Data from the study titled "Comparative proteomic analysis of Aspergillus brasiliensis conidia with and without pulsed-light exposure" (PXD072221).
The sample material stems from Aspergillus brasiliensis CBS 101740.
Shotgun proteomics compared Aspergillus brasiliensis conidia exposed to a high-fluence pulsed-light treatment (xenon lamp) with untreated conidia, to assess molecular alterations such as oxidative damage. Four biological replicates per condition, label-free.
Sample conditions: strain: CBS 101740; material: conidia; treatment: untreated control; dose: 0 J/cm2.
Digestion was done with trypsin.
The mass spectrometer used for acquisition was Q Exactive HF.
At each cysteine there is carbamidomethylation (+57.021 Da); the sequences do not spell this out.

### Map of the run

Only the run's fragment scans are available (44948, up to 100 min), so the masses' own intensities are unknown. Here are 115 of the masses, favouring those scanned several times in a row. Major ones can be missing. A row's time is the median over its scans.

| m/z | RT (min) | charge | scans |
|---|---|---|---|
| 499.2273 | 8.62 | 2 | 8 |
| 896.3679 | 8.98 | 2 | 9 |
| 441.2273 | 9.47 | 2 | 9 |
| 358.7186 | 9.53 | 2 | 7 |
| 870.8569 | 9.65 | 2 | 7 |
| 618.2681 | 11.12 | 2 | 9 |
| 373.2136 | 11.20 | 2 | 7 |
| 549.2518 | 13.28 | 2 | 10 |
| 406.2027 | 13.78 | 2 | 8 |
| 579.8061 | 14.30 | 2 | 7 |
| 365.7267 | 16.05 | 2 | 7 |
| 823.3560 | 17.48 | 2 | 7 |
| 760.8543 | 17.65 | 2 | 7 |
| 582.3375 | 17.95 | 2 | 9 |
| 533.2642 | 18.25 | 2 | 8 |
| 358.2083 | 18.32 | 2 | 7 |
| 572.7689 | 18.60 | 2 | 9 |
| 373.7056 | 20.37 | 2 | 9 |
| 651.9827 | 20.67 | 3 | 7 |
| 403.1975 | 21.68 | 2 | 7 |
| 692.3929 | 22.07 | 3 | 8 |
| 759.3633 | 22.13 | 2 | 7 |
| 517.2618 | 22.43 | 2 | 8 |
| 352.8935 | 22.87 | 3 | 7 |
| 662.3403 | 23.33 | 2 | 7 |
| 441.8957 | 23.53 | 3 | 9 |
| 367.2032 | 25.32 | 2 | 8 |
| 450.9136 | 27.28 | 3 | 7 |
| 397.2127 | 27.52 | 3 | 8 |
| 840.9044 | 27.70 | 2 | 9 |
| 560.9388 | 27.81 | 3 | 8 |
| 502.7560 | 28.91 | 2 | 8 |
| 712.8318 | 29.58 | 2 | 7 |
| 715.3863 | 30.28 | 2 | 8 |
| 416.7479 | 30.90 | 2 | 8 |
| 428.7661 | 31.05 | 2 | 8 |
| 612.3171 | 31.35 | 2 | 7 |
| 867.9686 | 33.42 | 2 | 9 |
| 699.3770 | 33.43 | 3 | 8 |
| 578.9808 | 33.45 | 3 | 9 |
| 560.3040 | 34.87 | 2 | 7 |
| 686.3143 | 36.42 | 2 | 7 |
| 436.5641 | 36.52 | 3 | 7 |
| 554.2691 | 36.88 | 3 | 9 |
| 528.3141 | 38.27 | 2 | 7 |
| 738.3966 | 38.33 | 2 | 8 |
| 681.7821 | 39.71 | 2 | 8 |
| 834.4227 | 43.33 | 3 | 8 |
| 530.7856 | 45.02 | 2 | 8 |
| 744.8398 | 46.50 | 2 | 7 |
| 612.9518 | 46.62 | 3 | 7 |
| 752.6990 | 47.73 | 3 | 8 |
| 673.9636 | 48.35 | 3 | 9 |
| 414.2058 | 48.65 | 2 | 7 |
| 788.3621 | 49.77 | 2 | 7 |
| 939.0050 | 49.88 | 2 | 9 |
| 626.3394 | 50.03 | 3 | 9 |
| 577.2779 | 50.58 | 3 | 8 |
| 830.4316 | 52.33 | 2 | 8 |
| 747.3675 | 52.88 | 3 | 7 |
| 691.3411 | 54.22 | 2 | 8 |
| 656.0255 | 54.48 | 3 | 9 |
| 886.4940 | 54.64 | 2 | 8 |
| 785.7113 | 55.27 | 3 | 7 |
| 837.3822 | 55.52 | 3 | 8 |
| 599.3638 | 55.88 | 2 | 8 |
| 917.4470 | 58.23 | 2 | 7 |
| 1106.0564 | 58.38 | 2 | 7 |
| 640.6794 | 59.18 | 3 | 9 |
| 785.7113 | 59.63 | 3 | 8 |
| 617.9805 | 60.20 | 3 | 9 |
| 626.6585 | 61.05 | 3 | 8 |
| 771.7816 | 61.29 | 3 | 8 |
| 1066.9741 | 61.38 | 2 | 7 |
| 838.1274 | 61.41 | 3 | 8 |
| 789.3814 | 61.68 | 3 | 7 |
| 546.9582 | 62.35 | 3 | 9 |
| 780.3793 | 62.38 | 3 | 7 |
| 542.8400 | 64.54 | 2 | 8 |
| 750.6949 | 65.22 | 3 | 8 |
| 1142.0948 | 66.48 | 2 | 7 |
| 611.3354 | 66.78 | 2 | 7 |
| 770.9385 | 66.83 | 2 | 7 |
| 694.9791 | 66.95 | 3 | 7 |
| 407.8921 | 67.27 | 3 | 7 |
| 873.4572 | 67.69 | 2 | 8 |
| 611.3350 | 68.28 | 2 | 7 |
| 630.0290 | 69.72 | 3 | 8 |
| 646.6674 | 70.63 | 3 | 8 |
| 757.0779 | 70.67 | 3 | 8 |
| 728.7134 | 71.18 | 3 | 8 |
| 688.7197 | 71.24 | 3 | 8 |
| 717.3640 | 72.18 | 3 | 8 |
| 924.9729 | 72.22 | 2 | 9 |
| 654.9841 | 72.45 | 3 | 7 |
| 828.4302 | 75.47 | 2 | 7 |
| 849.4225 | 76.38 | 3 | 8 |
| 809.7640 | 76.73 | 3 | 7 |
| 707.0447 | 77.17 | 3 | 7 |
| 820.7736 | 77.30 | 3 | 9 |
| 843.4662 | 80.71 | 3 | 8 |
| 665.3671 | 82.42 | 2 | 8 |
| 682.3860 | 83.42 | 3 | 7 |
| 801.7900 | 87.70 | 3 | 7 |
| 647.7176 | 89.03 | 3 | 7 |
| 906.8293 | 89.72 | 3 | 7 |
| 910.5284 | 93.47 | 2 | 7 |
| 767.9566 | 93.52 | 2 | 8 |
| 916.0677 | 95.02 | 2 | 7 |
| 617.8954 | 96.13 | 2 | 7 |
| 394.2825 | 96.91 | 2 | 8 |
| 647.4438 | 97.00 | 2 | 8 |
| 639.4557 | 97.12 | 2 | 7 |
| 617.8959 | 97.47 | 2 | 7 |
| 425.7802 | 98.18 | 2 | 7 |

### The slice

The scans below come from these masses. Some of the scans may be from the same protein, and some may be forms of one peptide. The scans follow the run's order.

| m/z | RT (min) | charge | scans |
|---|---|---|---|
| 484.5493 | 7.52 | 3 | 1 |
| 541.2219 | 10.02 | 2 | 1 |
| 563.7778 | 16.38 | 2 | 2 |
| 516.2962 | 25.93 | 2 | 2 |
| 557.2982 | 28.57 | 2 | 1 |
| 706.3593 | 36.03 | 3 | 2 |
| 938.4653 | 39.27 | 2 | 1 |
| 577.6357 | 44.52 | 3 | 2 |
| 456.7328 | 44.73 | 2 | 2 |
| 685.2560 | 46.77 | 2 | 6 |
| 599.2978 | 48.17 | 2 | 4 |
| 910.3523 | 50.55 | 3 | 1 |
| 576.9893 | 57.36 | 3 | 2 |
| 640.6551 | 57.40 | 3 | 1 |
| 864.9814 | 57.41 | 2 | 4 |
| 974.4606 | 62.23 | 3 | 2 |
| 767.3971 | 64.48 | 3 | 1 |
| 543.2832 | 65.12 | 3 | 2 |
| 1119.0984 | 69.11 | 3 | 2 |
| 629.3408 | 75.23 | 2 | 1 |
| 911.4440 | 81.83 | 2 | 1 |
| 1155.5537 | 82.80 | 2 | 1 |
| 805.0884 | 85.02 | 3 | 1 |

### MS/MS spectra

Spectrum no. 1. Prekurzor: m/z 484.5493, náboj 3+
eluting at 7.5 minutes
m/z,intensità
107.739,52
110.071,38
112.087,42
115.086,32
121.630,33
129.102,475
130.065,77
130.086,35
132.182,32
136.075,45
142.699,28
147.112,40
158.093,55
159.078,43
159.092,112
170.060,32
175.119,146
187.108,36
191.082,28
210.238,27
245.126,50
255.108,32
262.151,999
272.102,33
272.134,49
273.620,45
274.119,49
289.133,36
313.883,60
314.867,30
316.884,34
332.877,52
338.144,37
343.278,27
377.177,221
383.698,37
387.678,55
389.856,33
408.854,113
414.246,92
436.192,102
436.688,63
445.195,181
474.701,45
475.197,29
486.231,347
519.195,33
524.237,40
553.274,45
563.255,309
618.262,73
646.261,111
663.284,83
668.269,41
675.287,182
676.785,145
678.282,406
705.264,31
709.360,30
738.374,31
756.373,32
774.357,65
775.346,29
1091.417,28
What it could be:
1) VDRDCKDWDSR (99%)
Source protein: Uncharacterized protein (ASPBRDRAFT_78115, A0A1L9U876)
Interpreted peaks:
- y1, 175.119
- y2, 262.151
- y3, 377.177
- y4, 563.255
- y5, 678.282
- y10++, 676.785
- b4, 486.231
- b5, 646.261
- b6, 774.357
- b6++, 387.678
- b7++, 445.195
- y1-NH3, 158.093
- y2-NH3, 245.126
- y4-NH3++, 273.620
- y7-H2O++, 474.701
- y7-NH3++, 475.197
- y10-NH3++, 668.269
- b7-H2O++, 436.192
- a2, 187.108
- a5, 618.262
- internal DR, 272.134
- internal CK, 289.133
- immonium R-NH3, 112.087
- immonium W, 159.092

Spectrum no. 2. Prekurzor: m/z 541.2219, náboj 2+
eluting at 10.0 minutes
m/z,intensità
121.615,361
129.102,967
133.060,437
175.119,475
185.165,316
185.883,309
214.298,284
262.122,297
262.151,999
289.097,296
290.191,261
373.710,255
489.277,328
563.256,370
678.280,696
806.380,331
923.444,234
Compared with scan 1, this peptide measures about 370.20 Da lighter. The peaks in common include scan 1's y1, y2, y4 and y5.
What it could be:
1) DCKDWDSR (99%)
Source protein: Uncharacterized protein (ASPBRDRAFT_78115, A0A1L9U876)
Interpreted peaks:
- y1, 175.119
- y2, 262.151
- y4, 563.256
- y5, 678.280
- y6, 806.380

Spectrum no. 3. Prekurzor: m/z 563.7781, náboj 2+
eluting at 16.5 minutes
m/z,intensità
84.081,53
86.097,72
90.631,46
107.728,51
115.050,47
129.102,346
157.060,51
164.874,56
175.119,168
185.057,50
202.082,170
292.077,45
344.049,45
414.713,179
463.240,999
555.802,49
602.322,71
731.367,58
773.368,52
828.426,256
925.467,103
What it could be:
1) SNPPENVVDR (99%)
Source protein: Eukaryotic translation initiation factor 3 subunit B (PRT1, A0A1L9UT52)
Interpreted peaks:
- y1, 175.119
- y5, 602.322
- y6, 731.367
- y7, 828.426
- y7++, 414.713
- y8, 925.467
- y8++, 463.240
- b2, 202.082
- b2-NH3, 185.057

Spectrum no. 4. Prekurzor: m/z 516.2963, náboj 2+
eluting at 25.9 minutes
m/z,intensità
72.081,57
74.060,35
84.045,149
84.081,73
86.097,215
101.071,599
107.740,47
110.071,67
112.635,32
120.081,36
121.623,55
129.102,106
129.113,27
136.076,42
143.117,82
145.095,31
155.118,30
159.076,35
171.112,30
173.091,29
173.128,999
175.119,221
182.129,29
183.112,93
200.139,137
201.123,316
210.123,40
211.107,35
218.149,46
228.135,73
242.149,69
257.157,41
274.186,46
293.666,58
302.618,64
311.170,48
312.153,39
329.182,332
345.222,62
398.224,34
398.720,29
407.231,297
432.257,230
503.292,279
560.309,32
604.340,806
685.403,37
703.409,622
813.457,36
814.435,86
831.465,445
What it could be:
1) VTQISLSAGR (75%)
Source protein: NACHT domain-containing protein (ASPBRDRAFT_201704, A0A1L9U1N2), if the peptide is right
Interpreted peaks:
- y1, 175.119
- y5, 503.292
- y7, 703.409
- y8, 831.465
- b2, 201.123
- b3, 329.182
- y7-H2O, 685.403
- y8-H2O, 813.457
- y8-NH3, 814.435
- y8-H2O++, 407.231
- b2-H2O, 183.112
- b3-H2O, 311.170
- b3-NH3, 312.153
- a2, 173.128
- internal SA, 159.076
- internal QI, 242.149
- immonium V, 72.081
- immonium T, 74.060
- immonium Q-NH3, 84.045
- immonium L/I, 86.097
- immonium Q, 101.071
- immonium R, 129.113

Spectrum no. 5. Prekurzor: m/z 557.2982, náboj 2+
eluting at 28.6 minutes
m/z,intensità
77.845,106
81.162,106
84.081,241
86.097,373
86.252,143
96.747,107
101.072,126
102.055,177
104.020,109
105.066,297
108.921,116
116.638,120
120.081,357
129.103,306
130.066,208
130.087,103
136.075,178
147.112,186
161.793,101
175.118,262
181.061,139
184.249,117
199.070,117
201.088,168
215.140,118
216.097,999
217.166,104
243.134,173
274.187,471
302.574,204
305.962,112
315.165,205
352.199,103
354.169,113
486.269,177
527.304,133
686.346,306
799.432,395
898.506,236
What it could be:
1) SQVIAEPDVR (99%)
Source protein: BSD domain-containing protein (ASPBRDRAFT_278438, A0A1L9UCQ2)
Interpreted peaks:
- y1, 175.118
- y2, 274.187
- y4, 486.269
- y6, 686.346
- y7, 799.432
- y8, 898.506
- b2, 216.097
- b3, 315.165
- b2-NH3, 199.070
- internal AE, 201.088
- immonium L/I, 86.097
- immonium Q, 101.072
- immonium E, 102.055

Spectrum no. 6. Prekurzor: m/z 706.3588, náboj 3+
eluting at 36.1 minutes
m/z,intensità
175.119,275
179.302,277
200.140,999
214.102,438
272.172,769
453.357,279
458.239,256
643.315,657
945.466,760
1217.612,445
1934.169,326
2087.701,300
What it could be:
1) NLTVERFEIDEKGQGEPR (90%)
Source protein: BSD domain-containing protein (ASPBRDRAFT_278438, A0A1L9UCQ2)
Interpreted peaks:
- y1, 175.119
- y2, 272.172
- y4, 458.239
- y6, 643.315
- y16++, 945.466
- b10, 1217.612
- a2, 200.140

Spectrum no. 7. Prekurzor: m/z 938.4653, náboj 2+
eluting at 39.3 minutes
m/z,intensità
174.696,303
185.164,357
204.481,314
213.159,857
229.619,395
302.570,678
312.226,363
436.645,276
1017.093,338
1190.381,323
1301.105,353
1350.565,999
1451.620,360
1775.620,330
What it could be:
1) VIVITGDNQNTAESVCR (90%)
Source protein: Calcium-transporting ATPase (ASPBRDRAFT_128724, A0A1L9UGJ3)
Interpreted peaks:
- y12, 1350.565
- y13, 1451.620
- b2, 213.159
- b3, 312.226
- a2, 185.164

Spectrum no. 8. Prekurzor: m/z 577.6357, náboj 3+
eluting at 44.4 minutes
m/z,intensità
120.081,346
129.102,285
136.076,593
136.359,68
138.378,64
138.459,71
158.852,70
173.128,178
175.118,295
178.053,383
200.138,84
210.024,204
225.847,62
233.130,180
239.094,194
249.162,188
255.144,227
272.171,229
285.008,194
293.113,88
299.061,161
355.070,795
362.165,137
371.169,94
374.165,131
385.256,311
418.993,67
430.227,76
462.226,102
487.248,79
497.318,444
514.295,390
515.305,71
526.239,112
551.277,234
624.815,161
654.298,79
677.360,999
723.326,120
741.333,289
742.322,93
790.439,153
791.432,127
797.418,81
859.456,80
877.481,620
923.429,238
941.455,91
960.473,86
What it could be:
1) M[+15.9949]LQHQSISIYELPR (99%)
Source protein: Eukaryotic translation initiation factor 3 subunit B (PRT1, A0A1L9UT52)
Interpreted peaks:
- y1, 175.118
- y2, 272.171
- y3, 385.256
- y4, 514.295
- y5, 677.360
- y6, 790.439
- y7, 877.481
- b4, 526.239
- b5, 654.298
- b6, 741.333
- b6++, 371.169
- b8, 941.455
- y2-NH3, 255.144
- y7-H2O, 859.456
- b6-H2O, 723.326
- b6-H2O++, 362.165
- b8-H2O, 923.429
- b8-H2O++, 462.226
- a2, 233.130
- internal YE, 293.113
- immonium Y, 136.076

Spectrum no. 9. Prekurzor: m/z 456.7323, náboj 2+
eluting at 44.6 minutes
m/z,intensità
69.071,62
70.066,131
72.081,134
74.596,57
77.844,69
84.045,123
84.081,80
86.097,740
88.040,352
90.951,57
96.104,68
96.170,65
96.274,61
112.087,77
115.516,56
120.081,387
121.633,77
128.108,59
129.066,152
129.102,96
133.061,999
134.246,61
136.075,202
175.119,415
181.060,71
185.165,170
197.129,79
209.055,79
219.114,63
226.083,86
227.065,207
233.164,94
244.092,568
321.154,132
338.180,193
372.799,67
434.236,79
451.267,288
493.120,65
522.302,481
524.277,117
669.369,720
What it could be:
1) DQFALYR (99%)
Source protein: Eukaryotic translation initiation factor 3 subunit B (PRT1, A0A1L9UT52)
Interpreted peaks:
- y1, 175.119
- y2, 338.180
- y3, 451.267
- y4, 522.302
- y5, 669.369
- b2, 244.092
- y2-NH3, 321.154
- y3-NH3, 434.236
- b2-H2O, 226.083
- b2-NH3, 227.065
- a1, 88.040
- internal FA, 219.114
- immonium Q-NH3, 84.045
- immonium L/I, 86.097
- immonium R-NH3, 112.087
- immonium F, 120.081
- immonium Y, 136.075

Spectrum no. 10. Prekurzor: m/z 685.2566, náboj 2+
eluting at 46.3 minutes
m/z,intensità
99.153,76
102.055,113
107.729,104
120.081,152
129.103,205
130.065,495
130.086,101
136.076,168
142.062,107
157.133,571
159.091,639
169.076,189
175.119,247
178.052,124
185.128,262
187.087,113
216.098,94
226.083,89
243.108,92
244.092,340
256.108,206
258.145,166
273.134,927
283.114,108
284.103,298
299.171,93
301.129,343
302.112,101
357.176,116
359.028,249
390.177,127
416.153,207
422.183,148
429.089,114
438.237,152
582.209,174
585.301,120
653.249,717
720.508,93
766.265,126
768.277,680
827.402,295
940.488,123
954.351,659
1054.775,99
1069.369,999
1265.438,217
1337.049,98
What it could be:
1) NWDWDACSCR (99%)
Source protein: Uncharacterized protein (ASPBRDRAFT_78115, A0A1L9U876)
Interpreted peaks:
- y1, 175.119
- y3, 422.183
- y4, 582.209
- y5, 653.249
- y6, 768.277
- y7, 954.351
- y8, 1069.369
- b2, 301.129
- b3, 416.153
- b2-H2O, 283.114
- b2-NH3, 284.103
- a2, 273.134
- internal WD, 302.112
- immonium W, 159.091

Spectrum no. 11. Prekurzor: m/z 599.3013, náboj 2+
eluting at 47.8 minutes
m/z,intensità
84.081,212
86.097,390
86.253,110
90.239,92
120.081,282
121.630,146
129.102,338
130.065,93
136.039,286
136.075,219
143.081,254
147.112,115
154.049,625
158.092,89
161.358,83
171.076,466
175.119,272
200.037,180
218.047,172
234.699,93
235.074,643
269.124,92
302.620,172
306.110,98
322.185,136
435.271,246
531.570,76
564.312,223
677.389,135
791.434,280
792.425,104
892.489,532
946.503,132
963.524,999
What it could be:
1) SM[+15.9949]ATNLEIFR (99%)
Source protein: Eukaryotic translation initiation factor 3 subunit B (PRT1, A0A1L9UT52)
Interpreted peaks:
- y1, 175.119
- y2, 322.185
- y3, 435.271
- y4, 564.312
- y5, 677.389
- y6, 791.434
- y7, 892.489
- y8, 963.524
- b2, 235.074
- b3, 306.110
- y1-NH3, 158.092
- y8-NH3, 946.503
- b2-CH4SO, 171.076
- immonium L/I, 86.097
- immonium F, 120.081

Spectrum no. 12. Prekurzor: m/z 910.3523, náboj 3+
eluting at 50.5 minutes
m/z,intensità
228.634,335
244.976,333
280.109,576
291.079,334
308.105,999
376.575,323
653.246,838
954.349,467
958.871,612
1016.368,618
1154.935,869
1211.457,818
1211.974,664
What it could be:
1) FCINYDTNCRNW[+15.9949]DWDACSCR (35%)
Source protein: Uncharacterized protein (ASPBRDRAFT_78115, A0A1L9U876), if the peptide is right
Interpreted peaks:
- y5, 653.246
- y7, 954.349
- y14++, 958.871
- y15++, 1016.368
- y17++, 1154.935
- y18++, 1211.457
- b2, 308.105
- a2, 280.109

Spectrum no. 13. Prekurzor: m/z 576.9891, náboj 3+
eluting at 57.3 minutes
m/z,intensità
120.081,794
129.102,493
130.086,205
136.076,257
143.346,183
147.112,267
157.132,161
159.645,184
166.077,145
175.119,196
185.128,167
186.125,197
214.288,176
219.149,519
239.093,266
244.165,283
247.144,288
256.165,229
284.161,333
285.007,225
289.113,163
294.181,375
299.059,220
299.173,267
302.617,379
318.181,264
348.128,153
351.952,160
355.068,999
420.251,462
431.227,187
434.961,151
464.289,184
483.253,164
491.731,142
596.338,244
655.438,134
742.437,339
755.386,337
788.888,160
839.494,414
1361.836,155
What it could be:
1) FVAITTGEAPSGAAVLPK (90%)
Source protein: Eukaryotic translation initiation factor 3 subunit B (PRT1, A0A1L9UT52)
Interpreted peaks:
- y1, 147.112
- y2, 244.165
- y8, 742.437
- y9, 839.494
- y9++, 420.251
- b2, 247.144
- b3, 318.181
- y1-H2O, 129.102
- y1-NH3, 130.086
- a2, 219.149
- internal GAAV, 299.173
- internal PSGAAV, 483.253
- immonium F, 120.081

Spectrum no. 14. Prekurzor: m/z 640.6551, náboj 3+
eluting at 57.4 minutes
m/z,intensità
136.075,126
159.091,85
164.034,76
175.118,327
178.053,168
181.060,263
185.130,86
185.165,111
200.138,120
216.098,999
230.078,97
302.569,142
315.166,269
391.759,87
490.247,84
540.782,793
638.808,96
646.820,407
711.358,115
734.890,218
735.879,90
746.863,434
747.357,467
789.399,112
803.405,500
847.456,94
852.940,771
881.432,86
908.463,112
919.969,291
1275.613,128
Relative to scan 5, the neutral mass is about 806.36 Da heavier. The peaks in common include scan 5's b2, b3 and y1.
What it could be:
1) SQVIAEPDVRDTFWTR (90%)
Source protein: BSD domain-containing protein (ASPBRDRAFT_278438, A0A1L9UCQ2)
Interpreted peaks:
- y1, 175.118
- y8++, 540.782
- y10++, 646.820
- y12++, 746.863
- y13++, 803.405
- y14++, 852.940
- b2, 216.098
- b3, 315.166
- y10-NH3, 1275.613
- y15-NH3++, 908.463
- internal IA, 185.130
- immonium W, 159.091

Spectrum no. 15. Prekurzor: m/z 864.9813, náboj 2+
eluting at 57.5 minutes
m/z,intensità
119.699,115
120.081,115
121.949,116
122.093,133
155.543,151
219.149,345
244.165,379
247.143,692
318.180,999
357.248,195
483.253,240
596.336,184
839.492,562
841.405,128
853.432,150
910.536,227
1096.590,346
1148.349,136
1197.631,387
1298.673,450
Same neutral mass as scan 13, at another charge and at about the same time. The peaks in common include scan 13's b2, b3, y2 and y9.
What it could be:
1) FVAITTGEAPSGAAVLPK (99%)
Source protein: Eukaryotic translation initiation factor 3 subunit B (PRT1, A0A1L9UT52)
Interpreted peaks:
- y2, 244.165
- y3, 357.248
- y9, 839.492
- y10, 910.536
- y12, 1096.590
- y13, 1197.631
- y14, 1298.673
- b2, 247.143
- b3, 318.180
- a2, 219.149
- internal PSGAAV, 483.253
- immonium F, 120.081

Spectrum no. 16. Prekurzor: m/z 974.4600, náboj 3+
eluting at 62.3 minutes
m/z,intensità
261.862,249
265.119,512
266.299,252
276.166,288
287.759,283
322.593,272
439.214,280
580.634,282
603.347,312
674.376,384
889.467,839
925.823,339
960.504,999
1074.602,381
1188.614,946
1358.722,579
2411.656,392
What it could be:
1) EYSKEFDEEDKYAVDIANTAVVETR (90%)
Source protein: Eukaryotic translation initiation factor 3 subunit B (PRT1, A0A1L9UT52)
Interpreted peaks:
- y2, 276.166
- y5, 603.347
- y6, 674.376
- y8, 889.467
- y9, 960.504
- y11, 1188.614
- y13, 1358.722
- a2, 265.119

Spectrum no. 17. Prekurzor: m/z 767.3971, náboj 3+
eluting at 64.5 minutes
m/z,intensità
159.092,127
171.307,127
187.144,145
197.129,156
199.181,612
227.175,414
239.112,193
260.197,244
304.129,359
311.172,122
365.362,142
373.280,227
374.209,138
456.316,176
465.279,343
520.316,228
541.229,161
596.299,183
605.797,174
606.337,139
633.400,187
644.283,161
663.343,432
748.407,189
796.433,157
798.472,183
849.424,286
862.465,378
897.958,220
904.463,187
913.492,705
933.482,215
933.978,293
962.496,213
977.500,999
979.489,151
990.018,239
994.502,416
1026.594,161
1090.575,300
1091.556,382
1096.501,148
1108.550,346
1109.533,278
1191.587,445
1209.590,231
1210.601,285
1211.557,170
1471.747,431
What it could be:
1) GTYLASVHPQGVQLWGGPAFSK (90%)
Source protein: Eukaryotic translation initiation factor 3 subunit B (PRT1, A0A1L9UT52)
Interpreted peaks:
- y7, 663.343
- y8, 849.424
- y9, 962.496
- y10, 1090.575
- y14, 1471.747
- y17++, 897.958
- y18++, 933.482
- y19++, 990.018
- b12, 1210.601
- b12++, 605.797
- b3-H2O, 304.129
- immonium W, 159.092
- y18++ isotope, 933.978
Likely also present: IITHPNFNGNTLDNDIM[+15.9949]LIK, 3+, precursor 767.06. Ions: b2 227.175, y3 373.280, b4 465.279, y7 862.465, b9 994.502, b11 1209.590

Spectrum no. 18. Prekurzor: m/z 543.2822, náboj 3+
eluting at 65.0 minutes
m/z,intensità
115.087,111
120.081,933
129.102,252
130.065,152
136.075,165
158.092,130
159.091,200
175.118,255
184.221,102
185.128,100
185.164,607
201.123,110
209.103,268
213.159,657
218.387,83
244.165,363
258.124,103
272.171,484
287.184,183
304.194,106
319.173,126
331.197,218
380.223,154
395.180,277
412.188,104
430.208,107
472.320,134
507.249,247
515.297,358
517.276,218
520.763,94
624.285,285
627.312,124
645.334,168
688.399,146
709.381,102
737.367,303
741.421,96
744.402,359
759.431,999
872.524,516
What it could be:
1) AHWTQLFVQWSPK (99%)
Source protein: Eukaryotic translation initiation factor 3 subunit B (PRT1, A0A1L9UT52)
Interpreted peaks:
- y2, 244.165
- y3, 331.197
- y4, 517.276
- y5, 645.334
- y6, 744.402
- b2, 209.103
- b3, 395.180
- b5, 624.285
- b6, 737.367
- y1-H2O, 129.102
- a6, 709.381
- immonium F, 120.081
- immonium W, 159.091

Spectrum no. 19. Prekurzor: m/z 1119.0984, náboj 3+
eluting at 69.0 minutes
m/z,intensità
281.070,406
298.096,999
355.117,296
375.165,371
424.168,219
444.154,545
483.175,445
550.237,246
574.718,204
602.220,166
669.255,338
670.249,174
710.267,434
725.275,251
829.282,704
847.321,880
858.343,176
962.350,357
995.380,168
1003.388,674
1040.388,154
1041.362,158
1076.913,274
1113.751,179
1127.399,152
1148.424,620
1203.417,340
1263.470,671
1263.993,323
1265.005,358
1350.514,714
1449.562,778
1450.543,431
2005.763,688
What it could be:
1) CHGQWCPNYFPGCEIWDWDHCTCGGR (99%)
Source protein: Uncharacterized protein (ASPBRDRAFT_78115, A0A1L9U876)
Interpreted peaks:
- y5, 550.237
- y6, 710.267
- y7, 847.321
- y7++, 424.168
- y8, 962.350
- y9, 1148.424
- y9++, 574.718
- y10, 1263.470
- y11, 1449.562
- y11++, 725.275
- y16, 2005.763
- y16++, 1003.388
- y17++, 1076.913
- y20++, 1263.993
- b2, 298.096
- b3, 355.117
- b4, 483.175
- b5, 669.255
- b6, 829.282
- b8, 1040.388
- b9++, 602.220
- b10, 1350.514
- internal PNY, 375.165
- internal PGCE, 444.154

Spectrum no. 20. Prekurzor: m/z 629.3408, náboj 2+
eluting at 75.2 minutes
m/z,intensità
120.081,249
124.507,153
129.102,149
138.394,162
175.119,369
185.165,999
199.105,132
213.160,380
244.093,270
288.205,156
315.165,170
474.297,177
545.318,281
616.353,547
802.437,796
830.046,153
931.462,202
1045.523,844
What it could be:
1) VLNEWAAWIR (99%)
Source protein: Eukaryotic translation initiation factor 3 subunit B (PRT1, A0A1L9UT52)
Interpreted peaks:
- y1, 175.119
- y2, 288.205
- y4, 545.318
- y5, 616.353
- y6, 802.437
- y8, 1045.523
- b2, 213.160
- a2, 185.165
- internal NE, 244.093

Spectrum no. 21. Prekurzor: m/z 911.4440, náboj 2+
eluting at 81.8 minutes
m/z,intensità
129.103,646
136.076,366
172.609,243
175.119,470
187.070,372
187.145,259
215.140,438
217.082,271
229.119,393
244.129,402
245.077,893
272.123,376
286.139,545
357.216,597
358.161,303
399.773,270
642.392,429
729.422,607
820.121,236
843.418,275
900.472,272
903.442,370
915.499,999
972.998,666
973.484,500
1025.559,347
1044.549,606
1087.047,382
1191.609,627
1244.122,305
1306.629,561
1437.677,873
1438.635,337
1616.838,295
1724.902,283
What it could be:
1) IDGVMDFEWSPATVVR (99%)
Source protein: Eukaryotic translation initiation factor 3 subunit B (PRT1, A0A1L9UT52)
Interpreted peaks:
- y1, 175.119
- y6, 642.392
- y7, 729.422
- y8, 915.499
- y9, 1044.549
- y10, 1191.609
- y11, 1306.629
- y12, 1437.677
- b2, 229.119
- b3, 286.139
- internal DGV, 272.123

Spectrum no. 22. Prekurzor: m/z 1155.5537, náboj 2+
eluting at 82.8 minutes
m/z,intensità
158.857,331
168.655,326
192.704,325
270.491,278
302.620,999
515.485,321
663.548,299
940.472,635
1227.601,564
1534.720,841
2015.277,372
What it could be:
1) QYEQLLCFWTPEIGSNPAR isolated at M+1 (60%)
Source protein: Eukaryotic translation initiation factor 3 subunit B (PRT1, A0A1L9UT52), if the peptide is right
Interpreted peaks:
- y9, 940.472
- y11, 1227.601
- y13, 1534.720

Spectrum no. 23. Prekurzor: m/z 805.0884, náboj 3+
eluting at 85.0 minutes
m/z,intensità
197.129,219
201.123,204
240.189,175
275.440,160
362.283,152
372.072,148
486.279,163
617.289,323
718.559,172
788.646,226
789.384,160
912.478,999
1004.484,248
What it could be:
1) LEEGLDTFVVIDGLPVVPEESR (60%)
Source protein: Eukaryotic translation initiation factor 3 subunit B (PRT1, A0A1L9UT52), if the peptide is right
Interpreted peaks:
- y5, 617.289
- y8, 912.478
- b9, 1004.484
- internal PV, 197.129

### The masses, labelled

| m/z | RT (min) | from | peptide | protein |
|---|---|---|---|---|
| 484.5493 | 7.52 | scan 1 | VDRDCKDWDSR | Uncharacterized protein (A0A1L9U876) |
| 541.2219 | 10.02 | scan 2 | DCKDWDSR | Uncharacterized protein (A0A1L9U876) |
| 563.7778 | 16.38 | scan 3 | SNPPENVVDR | PRT1 |
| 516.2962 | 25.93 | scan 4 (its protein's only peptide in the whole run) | VTQISLSAGR (uncertain) | NACHT domain-containing protein (A0A1L9U1N2), if the peptide is right (rests on one peptide) |
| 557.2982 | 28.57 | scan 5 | SQVIAEPDVR | BSD domain-containing protein (A0A1L9UCQ2) |
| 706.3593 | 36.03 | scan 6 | NLTVERFEIDEKGQGEPR | BSD domain-containing protein (A0A1L9UCQ2) |
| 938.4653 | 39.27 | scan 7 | VIVITGDNQNTAESVCR | Calcium-transporting ATPase (A0A1L9UGJ3) |
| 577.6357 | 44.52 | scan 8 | M[+15.9949]LQHQSISIYELPR | PRT1 |
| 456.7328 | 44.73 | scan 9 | DQFALYR | PRT1 |
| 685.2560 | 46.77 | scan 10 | NWDWDACSCR | Uncharacterized protein (A0A1L9U876) |
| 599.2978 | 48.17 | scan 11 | SM[+15.9949]ATNLEIFR | PRT1 |
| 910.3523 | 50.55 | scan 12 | FCINYDTNCRNW[+15.9949]DWDACSCR (only a guess) | Uncharacterized protein (A0A1L9U876), if the peptide is right |
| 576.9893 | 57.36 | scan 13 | FVAITTGEAPSGAAVLPK | PRT1 |
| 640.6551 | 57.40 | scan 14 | SQVIAEPDVRDTFWTR | BSD domain-containing protein (A0A1L9UCQ2) |
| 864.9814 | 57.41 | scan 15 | FVAITTGEAPSGAAVLPK | PRT1 |
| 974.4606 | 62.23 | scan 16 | EYSKEFDEEDKYAVDIANTAVVETR | PRT1 |
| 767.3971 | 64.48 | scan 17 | GTYLASVHPQGVQLWGGPAFSK | PRT1 |
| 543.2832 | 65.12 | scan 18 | AHWTQLFVQWSPK | PRT1 |
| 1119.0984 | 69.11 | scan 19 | CHGQWCPNYFPGCEIWDWDHCTCGGR | Uncharacterized protein (A0A1L9U876) |
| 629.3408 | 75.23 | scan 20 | VLNEWAAWIR | PRT1 |
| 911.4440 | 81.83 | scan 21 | IDGVMDFEWSPATVVR | PRT1 |
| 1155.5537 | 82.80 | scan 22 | QYEQLLCFWTPEIGSNPAR isolated at M+1 (uncertain) | PRT1, if the peptide is right |
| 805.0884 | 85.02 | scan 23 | LEEGLDTFVVIDGLPVVPEESR (uncertain) | PRT1, if the peptide is right |

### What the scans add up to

- Scans 1, 2, 10 and 19: 4 peptides of Uncharacterized protein (ASPBRDRAFT_78115, A0A1L9U876). These scans cover residues 46-56, 204-229 and 240-249 of its 249 residues. Scan 12 may belong here too.
- Scans 3, 8, 9, 11, 13, 15, 16, 17, 18, 20 and 21: 10 peptides of Eukaryotic translation initiation factor 3 subunit B (PRT1, A0A1L9UT52). These scans cover residues 165-171, 183-227, 324-337, 348-363, 433-442, 472-489, 648-672 and 675-684 of its 740 residues. Scans 22 and 23 may belong here too.
- Scans 5, 6 and 14: 3 peptides of BSD domain-containing protein (ASPBRDRAFT_278438, A0A1L9UCQ2). These scans cover residues 59-74 and 101-118 of its 357 residues.